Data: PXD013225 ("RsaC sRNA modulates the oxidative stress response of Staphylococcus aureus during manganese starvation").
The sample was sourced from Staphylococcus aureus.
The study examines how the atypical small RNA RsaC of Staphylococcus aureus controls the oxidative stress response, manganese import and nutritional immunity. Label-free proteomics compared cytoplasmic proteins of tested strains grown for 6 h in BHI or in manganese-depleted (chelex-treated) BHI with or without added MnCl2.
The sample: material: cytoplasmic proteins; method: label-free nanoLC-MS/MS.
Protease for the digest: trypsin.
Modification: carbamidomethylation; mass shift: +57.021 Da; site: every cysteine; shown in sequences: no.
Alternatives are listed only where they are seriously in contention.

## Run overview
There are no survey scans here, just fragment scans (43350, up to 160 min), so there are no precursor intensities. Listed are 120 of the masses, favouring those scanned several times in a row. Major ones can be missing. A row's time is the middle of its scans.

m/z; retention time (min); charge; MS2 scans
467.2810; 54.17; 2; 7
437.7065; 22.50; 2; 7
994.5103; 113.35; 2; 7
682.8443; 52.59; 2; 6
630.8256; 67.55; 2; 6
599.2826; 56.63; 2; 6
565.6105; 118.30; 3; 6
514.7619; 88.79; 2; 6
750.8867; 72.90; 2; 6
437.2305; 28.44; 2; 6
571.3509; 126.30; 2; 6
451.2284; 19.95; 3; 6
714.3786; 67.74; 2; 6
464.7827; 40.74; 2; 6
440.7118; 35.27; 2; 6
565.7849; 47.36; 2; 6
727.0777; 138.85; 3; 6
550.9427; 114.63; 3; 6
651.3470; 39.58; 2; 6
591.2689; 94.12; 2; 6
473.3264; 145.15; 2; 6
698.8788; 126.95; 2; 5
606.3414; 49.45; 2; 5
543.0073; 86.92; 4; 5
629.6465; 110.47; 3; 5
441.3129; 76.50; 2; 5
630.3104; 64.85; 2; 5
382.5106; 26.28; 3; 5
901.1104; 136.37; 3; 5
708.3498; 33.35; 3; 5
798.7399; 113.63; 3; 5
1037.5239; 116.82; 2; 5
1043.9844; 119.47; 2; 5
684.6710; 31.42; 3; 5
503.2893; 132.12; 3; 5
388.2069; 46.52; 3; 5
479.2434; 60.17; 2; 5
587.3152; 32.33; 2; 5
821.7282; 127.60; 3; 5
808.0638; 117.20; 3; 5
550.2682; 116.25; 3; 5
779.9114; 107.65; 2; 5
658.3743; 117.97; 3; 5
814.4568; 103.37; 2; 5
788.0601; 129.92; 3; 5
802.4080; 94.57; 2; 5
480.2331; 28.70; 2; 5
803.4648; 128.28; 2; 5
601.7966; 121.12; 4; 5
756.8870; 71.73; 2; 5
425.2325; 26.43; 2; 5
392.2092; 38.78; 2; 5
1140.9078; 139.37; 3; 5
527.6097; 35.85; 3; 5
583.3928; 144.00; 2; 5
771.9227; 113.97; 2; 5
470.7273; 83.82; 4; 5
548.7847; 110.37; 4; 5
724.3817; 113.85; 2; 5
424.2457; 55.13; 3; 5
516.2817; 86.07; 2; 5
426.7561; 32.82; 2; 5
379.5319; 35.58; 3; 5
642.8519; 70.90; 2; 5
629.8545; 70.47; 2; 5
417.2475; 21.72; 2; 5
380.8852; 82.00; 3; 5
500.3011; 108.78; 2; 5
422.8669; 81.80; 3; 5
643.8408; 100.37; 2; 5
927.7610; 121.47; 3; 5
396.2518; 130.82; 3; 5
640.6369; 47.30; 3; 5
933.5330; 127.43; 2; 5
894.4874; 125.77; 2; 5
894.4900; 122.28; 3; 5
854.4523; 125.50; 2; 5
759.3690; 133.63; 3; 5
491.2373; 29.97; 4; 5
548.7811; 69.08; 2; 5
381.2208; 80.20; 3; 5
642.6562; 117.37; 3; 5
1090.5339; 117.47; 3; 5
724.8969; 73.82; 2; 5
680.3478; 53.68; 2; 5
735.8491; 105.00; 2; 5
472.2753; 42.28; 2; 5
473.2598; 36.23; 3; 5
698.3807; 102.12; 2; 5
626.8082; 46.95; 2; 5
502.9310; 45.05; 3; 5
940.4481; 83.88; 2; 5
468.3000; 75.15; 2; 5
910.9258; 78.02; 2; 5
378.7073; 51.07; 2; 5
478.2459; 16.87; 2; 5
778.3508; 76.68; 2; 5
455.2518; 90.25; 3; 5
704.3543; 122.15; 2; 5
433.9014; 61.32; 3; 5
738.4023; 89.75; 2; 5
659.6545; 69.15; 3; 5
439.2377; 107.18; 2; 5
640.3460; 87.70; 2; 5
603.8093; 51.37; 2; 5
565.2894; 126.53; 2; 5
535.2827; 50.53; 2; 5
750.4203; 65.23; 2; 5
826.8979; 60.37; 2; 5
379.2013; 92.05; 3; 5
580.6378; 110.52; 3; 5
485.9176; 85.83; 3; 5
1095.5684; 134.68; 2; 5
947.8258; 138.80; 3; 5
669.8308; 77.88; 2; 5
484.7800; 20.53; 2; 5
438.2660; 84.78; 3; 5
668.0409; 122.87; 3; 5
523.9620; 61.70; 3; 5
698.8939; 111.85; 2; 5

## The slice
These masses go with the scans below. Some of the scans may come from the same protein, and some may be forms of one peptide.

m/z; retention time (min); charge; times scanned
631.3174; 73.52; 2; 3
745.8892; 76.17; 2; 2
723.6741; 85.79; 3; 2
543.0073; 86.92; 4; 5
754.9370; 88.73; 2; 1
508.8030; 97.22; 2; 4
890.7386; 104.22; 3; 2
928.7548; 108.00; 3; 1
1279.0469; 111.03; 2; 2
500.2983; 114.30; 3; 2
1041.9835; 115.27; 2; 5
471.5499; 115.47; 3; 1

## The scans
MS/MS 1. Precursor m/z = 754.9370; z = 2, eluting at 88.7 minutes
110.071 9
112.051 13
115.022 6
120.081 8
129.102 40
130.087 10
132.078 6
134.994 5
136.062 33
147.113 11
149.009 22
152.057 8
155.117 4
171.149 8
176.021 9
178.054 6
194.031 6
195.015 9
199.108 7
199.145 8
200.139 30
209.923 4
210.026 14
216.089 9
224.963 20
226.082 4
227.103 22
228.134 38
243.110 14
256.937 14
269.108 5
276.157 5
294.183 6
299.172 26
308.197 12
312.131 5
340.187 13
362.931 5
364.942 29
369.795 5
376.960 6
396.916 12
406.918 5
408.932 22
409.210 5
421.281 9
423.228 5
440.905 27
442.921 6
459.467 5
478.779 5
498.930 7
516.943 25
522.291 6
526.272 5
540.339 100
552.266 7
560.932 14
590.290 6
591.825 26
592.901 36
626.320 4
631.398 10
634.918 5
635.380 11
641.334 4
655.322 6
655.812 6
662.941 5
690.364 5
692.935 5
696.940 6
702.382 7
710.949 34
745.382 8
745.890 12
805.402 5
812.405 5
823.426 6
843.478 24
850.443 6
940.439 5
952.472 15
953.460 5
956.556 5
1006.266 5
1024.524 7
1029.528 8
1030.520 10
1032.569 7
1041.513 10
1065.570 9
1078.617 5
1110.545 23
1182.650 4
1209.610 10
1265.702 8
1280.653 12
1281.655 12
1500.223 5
Sequence: unassigned

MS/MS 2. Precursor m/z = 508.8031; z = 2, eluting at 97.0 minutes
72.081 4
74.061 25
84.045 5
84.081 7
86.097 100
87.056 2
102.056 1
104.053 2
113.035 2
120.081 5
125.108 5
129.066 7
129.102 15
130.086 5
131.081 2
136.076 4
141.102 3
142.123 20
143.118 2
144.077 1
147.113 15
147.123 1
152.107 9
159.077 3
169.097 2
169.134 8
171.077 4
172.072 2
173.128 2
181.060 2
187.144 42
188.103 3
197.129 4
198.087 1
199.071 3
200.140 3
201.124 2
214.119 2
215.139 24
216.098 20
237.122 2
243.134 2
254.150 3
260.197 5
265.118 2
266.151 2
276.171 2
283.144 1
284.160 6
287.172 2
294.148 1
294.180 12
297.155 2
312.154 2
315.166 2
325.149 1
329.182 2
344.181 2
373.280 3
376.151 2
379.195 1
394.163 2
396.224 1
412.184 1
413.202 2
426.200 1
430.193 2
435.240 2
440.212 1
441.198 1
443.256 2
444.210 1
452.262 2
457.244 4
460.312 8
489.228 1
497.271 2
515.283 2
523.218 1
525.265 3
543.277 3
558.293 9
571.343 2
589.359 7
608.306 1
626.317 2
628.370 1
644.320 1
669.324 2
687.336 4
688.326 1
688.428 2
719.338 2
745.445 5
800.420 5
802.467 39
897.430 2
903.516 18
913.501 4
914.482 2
Sequence: ITINDLSIK, probability 50%; else anything else, probability 50%
Marked peaks: 74.061 = imm T, 84.081 = imm K-NH3, 86.097 = imm L/I, 87.056 = imm N, 129.102 = y1-H2O, 130.086 = y1-NH3, 147.113 = y1, 173.128 = internal LS-CO, 187.144 = a2, 197.129 = b2-H2O, 201.124 = internal LS, 215.139 = b2, 260.197 = y2, 430.193 = internal NDLS, 443.256 = y8-H2O 2+, 444.210 = internal TIND, 452.262 = y8 2+, 460.312 = y4, 802.467 = y7, 903.516 = y8
Likely interfering peptide: TNLETYFK (2+, m/z 508.26): 216.098 = b2, 294.180 = y2, 329.182 = b3, 457.244 = y3, 558.293 = y4, 687.336 = y5, 800.420 = y6

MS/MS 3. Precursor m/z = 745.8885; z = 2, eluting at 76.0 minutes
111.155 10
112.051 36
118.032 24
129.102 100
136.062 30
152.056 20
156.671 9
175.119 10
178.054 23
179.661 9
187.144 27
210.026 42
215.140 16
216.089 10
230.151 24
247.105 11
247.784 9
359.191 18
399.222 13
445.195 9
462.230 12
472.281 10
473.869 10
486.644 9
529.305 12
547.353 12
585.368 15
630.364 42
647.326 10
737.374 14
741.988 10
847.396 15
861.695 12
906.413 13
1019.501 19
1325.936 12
Sequence: TKEIISDIESKNN, probability 99%
Marked peaks: 230.151 = b2, 247.105 = y2, 359.191 = b3, 445.195 = y8-NH3 2+, 462.230 = y4, 472.281 = b4, 585.368 = b5, 737.374 = precursor-NH3 2+, 906.413 = y8, 1019.501 = y9

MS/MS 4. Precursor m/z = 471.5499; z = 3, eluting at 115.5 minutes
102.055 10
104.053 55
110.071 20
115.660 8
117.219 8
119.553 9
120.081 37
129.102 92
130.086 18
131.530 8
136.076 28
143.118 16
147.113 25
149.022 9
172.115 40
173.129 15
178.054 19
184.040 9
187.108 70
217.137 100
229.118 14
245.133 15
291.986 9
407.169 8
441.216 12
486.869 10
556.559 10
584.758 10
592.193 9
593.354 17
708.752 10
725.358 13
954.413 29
Sequence: no peptide assigned

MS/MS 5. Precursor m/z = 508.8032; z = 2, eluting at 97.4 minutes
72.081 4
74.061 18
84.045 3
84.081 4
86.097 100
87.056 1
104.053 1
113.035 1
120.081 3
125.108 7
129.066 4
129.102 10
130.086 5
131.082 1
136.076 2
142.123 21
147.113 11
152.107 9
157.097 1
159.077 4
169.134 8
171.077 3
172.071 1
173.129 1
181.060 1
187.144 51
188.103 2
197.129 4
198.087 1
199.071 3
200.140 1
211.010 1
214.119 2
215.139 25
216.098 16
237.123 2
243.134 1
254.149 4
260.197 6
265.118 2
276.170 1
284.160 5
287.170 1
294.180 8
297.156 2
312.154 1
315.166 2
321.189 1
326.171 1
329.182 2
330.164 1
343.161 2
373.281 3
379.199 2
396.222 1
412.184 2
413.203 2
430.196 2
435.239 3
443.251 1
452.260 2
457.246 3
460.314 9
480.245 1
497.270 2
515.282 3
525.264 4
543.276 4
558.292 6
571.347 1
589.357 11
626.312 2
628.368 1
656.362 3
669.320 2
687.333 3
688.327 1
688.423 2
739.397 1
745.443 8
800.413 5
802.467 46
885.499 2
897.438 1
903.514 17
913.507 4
Sequence: ITINDLSIK, probability 45%; else ITDAIDKLK, probability 10%; else ITNIDLSIK, probability 5%; else anything else, probability 40%
Marked peaks (best match): 74.061 = imm T, 84.081 = imm K-NH3, 86.097 = imm L/I, 87.056 = imm N, 129.102 = y1-H2O, 130.086 = y1-NH3, 147.113 = y1, 187.144 = a2, 197.129 = b2-H2O, 215.139 = b2, 260.197 = y2, 329.182 = internal TIN, 343.161 = internal IND, 430.196 = internal NDLS, 443.251 = y8-H2O 2+, 452.260 = y8 2+, 460.314 = y4, 739.397 = b7-H2O, 802.467 = y7, 885.499 = y8-H2O, 903.514 = y8

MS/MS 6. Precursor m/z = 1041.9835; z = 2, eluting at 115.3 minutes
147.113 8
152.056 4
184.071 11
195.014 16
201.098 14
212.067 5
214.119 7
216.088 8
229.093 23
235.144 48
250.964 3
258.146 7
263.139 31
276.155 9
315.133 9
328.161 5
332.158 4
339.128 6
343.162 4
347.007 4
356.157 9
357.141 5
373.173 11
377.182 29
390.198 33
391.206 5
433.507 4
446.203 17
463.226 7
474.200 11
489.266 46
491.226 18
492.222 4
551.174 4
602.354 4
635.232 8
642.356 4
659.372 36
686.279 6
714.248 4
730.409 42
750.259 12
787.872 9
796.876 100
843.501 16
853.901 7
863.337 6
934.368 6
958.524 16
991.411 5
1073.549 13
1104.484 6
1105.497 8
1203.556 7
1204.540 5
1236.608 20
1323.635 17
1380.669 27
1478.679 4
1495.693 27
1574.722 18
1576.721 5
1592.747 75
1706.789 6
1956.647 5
Sequence: unknown

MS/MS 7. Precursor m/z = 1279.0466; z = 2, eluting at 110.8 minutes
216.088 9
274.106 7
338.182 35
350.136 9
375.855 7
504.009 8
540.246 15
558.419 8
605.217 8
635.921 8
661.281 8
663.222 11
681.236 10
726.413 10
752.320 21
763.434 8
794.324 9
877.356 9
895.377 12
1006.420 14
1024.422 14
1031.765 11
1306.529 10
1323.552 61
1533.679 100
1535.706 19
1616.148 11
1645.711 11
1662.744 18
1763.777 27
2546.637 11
Sequence: DYGESELTEPLPDSASNPDSDYR, probability 90%
Marked peaks: 274.106 = internal GES, 338.182 = y2, 350.136 = internal YGE, 540.246 = y4, 663.222 = b6-H2O, 681.236 = b6, 752.320 = y6, 794.324 = b7, 877.356 = b8-H2O, 895.377 = b8, 1006.420 = y9-H2O, 1024.422 = b9, 1306.529 = y12-NH3, 1323.552 = y12, 1533.679 = b14, 1645.711 = y15-NH3, 1662.744 = y15, 1763.777 = y16

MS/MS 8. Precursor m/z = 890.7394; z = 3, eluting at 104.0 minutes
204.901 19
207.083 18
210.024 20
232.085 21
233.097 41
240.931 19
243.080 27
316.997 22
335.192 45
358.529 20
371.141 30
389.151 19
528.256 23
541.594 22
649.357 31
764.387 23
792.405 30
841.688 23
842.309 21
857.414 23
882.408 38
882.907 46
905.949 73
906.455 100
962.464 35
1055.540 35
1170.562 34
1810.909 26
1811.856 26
Sequence: EMQNNNEPMIDAIDYKDTNVSTK, probability 90%
Marked peaks: 233.097 = a2, 243.080 = b2-H2O, 335.192 = y3, 371.141 = b3-H2O, 389.151 = b3, 649.357 = y6, 764.387 = y7, 842.309 = b7-H2O, 857.414 = y15 2+, 905.949 = y16 2+, 906.455 = y16 2+ M+1, 1055.540 = y9, 1170.562 = y10, 1810.909 = y16

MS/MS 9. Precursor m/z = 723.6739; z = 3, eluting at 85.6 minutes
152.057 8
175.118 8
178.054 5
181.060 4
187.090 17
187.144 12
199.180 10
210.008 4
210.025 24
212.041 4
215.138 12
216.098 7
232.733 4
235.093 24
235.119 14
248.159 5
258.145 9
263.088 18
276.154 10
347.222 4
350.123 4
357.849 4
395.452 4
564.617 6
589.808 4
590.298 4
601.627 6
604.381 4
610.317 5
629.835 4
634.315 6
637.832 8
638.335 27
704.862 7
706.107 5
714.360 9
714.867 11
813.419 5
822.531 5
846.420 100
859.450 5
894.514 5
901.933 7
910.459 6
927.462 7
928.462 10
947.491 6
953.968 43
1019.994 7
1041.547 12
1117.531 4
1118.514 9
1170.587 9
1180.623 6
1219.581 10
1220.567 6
Sequence: MMSQPADTEEGRIEQYKR, probability 90%
Marked peaks: 175.118 = y1, 235.093 = a2, 263.088 = b2, 350.123 = b3, 589.808 = y9 2+, 704.862 = y11 2+, 846.420 = y14 2+, 901.933 = y15-NH3 2+, 910.459 = y15 2+, 953.968 = y16 2+

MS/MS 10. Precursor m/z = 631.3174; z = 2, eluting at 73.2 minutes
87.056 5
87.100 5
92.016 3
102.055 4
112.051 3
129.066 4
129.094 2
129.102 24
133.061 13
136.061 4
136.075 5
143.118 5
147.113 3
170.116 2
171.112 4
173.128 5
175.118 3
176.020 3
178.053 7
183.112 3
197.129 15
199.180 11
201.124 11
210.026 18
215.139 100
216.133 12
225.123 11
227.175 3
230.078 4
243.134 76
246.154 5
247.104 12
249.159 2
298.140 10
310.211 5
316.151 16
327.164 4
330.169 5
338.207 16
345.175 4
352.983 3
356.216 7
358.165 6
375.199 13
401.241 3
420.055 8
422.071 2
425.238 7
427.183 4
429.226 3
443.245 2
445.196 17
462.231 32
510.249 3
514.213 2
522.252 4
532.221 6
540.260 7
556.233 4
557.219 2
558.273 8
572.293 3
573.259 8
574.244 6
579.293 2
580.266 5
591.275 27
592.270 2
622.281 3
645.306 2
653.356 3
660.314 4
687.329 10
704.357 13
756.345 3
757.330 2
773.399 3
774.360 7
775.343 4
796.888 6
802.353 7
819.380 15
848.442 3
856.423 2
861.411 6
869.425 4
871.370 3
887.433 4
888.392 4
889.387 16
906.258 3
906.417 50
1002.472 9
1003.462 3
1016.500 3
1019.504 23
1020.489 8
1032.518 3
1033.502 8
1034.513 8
Against scan 3, the neutral mass is about 229.14 Da lighter. Recurring here: scan 3's y2, y4, y8 and y9. Moved by the same mass: that scan's b4 to 243.134 (b2 here), b5 to 356.216 (b3 here).
Sequence: EIISDIESKNN, probability 99%
Marked peaks: 87.056 = imm N, 102.055 = a1, 133.061 = y1, 173.128 = internal IS-CO, 183.112 = internal IS-H2O, 199.180 = internal II-CO, 201.124 = internal IS, 215.139 = a2, 216.133 = internal SK, 225.123 = b2-H2O, 227.175 = internal II, 230.078 = y2-NH3, 243.134 = b2, 247.104 = y2, 298.140 = internal ISD-H2O, 316.151 = internal ISD, 327.164 = internal ESK-H2O, 338.207 = b3-H2O, 345.175 = internal ESK, 356.216 = b3, 375.199 = y3, 425.238 = b4-H2O, 443.245 = b4, 445.196 = internal SDIE, 462.231 = y4, 510.249 = y9 2+, 540.260 = b5-H2O, 558.273 = b5, 573.259 = y5-H2O, 574.244 = y5-NH3, 591.275 = y5, 653.356 = b6-H2O, 687.329 = y6-NH3, 704.357 = y6, 802.353 = y7-NH3, 819.380 = y7, 869.425 = b8-H2O, 887.433 = b8, 889.387 = y8-NH3, 906.417 = y8, 1002.472 = y9-NH3, 1019.504 = y9

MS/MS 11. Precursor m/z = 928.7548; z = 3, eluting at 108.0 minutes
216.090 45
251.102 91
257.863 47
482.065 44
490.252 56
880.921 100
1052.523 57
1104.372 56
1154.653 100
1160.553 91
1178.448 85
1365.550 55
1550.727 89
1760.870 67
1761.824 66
Sequence: DYGESELTEPLPDSASNPDSDYRVK, probability 60%; else anything else, probability 40%
Marked peaks: 251.102 = a2, 490.252 = y8 2+, 880.921 = y16 2+, 1052.523 = y19 2+, 1160.553 = y21 2+, 1550.727 = y14, 1760.870 = y16

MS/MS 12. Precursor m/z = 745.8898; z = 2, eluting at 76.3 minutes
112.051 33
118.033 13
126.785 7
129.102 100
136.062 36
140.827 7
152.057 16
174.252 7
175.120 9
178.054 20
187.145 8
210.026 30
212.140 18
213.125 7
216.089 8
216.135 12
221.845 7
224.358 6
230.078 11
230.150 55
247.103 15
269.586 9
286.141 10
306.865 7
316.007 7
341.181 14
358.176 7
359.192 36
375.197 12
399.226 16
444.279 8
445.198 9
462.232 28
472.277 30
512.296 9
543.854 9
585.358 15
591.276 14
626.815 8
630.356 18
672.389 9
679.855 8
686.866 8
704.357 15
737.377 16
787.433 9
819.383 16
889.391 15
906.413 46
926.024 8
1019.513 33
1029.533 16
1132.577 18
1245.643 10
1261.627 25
The same precursor as scan 3 and at about the same time. Recurring here: that scan's b2, b3, b4, b5, y2, y4, y8 and y9.
Sequence: TKEIISDIESKNN, probability 99%
Marked peaks: 212.140 = b2-H2O, 213.125 = b2-NH3, 216.135 = internal SK, 230.078 = y2-NH3, 230.150 = b2, 247.103 = y2, 341.181 = b3-H2O, 358.176 = y3-NH3, 359.192 = b3, 375.197 = y3, 444.279 = a4, 445.198 = y4-NH3, 462.232 = y4, 472.277 = b4, 585.358 = b5, 591.276 = y5, 672.389 = b6, 679.855 = b12 2+, 704.357 = y6, 737.377 = precursor-NH3 2+, 787.433 = b7, 819.383 = y7, 889.391 = y8-NH3, 906.413 = y8, 1019.513 = y9, 1029.533 = b9, 1132.577 = y10, 1261.627 = y11

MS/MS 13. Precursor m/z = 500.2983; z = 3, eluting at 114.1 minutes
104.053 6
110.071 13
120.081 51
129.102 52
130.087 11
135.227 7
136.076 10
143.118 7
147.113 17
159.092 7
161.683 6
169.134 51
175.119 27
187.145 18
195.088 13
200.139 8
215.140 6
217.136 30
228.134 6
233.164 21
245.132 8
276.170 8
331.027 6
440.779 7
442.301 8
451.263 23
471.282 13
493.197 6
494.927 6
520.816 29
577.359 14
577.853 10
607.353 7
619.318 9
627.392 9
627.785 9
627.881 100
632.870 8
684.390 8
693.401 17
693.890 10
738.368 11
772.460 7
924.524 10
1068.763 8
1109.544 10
Sequence: LMTIVGTRPEIIR, probability 99%
Marked peaks: 104.053 = imm M, 175.119 = y1, 217.136 = a2, 245.132 = b2, 471.282 = y8 2+, 520.816 = y9 2+, 577.359 = y10 2+, 627.392 = y5, 627.881 = y11 2+, 684.390 = y12-H2O 2+, 693.401 = y12 2+, 924.524 = y8-NH3

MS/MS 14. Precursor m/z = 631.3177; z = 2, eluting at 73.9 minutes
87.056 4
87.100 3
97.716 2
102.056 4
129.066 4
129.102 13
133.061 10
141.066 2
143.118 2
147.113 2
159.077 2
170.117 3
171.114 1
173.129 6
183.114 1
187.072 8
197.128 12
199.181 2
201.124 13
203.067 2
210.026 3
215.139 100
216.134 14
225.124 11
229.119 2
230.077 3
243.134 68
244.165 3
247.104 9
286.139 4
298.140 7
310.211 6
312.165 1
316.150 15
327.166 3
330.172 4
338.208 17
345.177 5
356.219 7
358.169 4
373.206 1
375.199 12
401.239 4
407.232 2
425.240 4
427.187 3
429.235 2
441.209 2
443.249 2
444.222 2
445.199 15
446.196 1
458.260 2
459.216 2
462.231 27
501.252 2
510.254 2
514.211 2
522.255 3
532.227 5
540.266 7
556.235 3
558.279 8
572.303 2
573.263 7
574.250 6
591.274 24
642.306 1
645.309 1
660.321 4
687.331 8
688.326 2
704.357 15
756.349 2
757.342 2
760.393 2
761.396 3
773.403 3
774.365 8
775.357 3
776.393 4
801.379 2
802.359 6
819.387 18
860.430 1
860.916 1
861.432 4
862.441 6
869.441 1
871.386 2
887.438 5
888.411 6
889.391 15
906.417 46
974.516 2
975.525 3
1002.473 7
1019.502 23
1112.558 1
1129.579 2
The same precursor as scan 10. The peaks in common include scan 10's y3, y4, y5, y6, y7, y8, y9 and y9 2+.
Sequence: EIISDIESKNN, probability 99%
Marked peaks: 87.056 = imm N, 102.056 = a1, 133.061 = y1, 173.129 = internal IS-CO, 183.114 = internal IS-H2O, 201.124 = internal IS, 203.067 = internal SD, 215.139 = a2, 216.134 = internal SK, 225.124 = b2-H2O, 229.119 = internal DI, 230.077 = y2-NH3, 243.134 = b2, 247.104 = y2, 298.140 = internal ISD-H2O, 316.150 = internal ISD, 327.166 = internal ESK-H2O, 338.208 = b3-H2O, 345.177 = internal ESK, 356.219 = b3, 358.169 = y3-NH3, 375.199 = y3, 425.240 = b4-H2O, 429.235 = internal IISD, 443.249 = b4, 444.222 = y4-H2O, 458.260 = internal IESK, 462.231 = y4, 501.252 = y9-H2O 2+, 510.254 = y9 2+, 540.266 = b5-H2O, 558.279 = b5, 573.263 = y5-H2O, 574.250 = y5-NH3, 591.274 = y5, 687.331 = y6-NH3, 704.357 = y6, 801.379 = y7-H2O, 802.359 = y7-NH3, 819.387 = y7, 887.438 = b8, 888.411 = y8-H2O, 889.391 = y8-NH3, 906.417 = y8, 1002.473 = y9-NH3, 1019.502 = y9, 1112.558 = b10-NH3, 1129.579 = b10

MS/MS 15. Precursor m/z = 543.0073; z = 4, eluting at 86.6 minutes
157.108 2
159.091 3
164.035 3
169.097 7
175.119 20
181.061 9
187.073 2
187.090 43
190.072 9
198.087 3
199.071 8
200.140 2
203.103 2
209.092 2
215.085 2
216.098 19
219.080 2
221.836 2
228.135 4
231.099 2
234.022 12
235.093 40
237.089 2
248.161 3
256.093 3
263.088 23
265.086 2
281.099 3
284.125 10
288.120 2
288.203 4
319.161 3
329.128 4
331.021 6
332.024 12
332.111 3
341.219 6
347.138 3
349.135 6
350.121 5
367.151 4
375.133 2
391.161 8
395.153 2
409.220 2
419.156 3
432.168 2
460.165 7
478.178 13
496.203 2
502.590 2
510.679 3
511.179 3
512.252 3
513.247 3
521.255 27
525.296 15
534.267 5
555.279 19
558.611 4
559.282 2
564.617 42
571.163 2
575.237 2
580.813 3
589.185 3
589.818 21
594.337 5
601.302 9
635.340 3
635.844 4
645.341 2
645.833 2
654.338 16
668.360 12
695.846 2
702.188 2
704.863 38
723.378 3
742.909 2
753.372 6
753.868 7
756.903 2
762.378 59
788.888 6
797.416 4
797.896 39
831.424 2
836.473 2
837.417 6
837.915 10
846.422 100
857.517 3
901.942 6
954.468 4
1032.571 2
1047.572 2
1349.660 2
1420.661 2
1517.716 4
The same neutral mass as scan 9, in a different charge state. Shared peaks include that scan's b2, b3, y1, y9 2+, y11 2+ and y14 2+.
Sequence: MMSQPADTEEGRIEQYKR, probability 99%
Marked peaks: 157.108 = y1-H2O, 169.097 = internal PA, 175.119 = y1, 187.073 = internal AD, 198.087 = internal SQ-H2O, 203.103 = internal TE-CO, 216.098 = internal SQ, 219.080 = internal MS, 231.099 = internal TE, 235.093 = a2, 263.088 = b2, 284.125 = internal PAD, 288.120 = internal ADT, 329.128 = internal MSQ-H2O, 332.111 = b3-H2O, 347.138 = internal MSQ, 350.121 = b3, 460.165 = b4-H2O, 478.178 = b4, 525.296 = y8 2+, 564.617 = y14 3+, 575.237 = b5, 580.813 = y9-H2O 2+, 589.818 = y9 2+, 594.337 = y4, 654.338 = y10 2+, 704.863 = y11 2+, 723.378 = y5, 753.372 = y12-H2O 2+, 753.868 = y12-NH3 2+, 762.378 = y12 2+, 788.888 = y13-H2O 2+, 797.896 = y13 2+, 837.417 = y14-H2O 2+, 837.915 = y14-NH3 2+, 846.422 = y14 2+, 901.942 = y15-NH3 2+

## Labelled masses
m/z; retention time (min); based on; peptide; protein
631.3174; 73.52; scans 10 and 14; EIISDIESKNN; Uncharacterized protein (A0A6B1RVL2)
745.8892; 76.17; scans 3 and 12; TKEIISDIESKNN; Uncharacterized protein (A0A6B1RVL2)
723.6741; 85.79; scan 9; MMSQPADTEEGRIEQYKR; SAV2581
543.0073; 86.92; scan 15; MMSQPADTEEGRIEQYKR; SAV2581
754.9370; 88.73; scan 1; unknown; -
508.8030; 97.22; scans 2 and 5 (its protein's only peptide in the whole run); ITINDLSIK (uncertain); Protein map (A0A7Z1N414), if the peptide is right (rests on one peptide)
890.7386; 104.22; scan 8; EMQNNNEPMIDAIDYKDTNVSTK; cap8G
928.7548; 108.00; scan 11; DYGESELTEPLPDSASNPDSDYRVK (uncertain); SAV2581, if the peptide is right
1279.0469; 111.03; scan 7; DYGESELTEPLPDSASNPDSDYR; SAV2581
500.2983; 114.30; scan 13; LMTIVGTRPEIIR; cap8G
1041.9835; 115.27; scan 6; unknown; -
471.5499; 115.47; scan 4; unknown; -

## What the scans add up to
- Scans 3, 10, 12 and 14: 2 peptides of Uncharacterized protein (GAY51_10040, A0A6B1RVL2). These scans cover residues 45-57 of its 57 residues.
- Scans 7, 9 and 15: 2 peptides of Uncharacterized hydrolase SAV2581 (SAV2581, Q99R57). These scans cover residues 55-77 and 176-193 of its 276 residues. Scan 11 may belong here too.
- Scans 8 and 13: 2 peptides of Type 8 capsular polysaccharide synthesis protein Cap8G (cap8G, A0AAW4YAX9). These scans cover residues 6-18 and 333-355 of its 374 residues.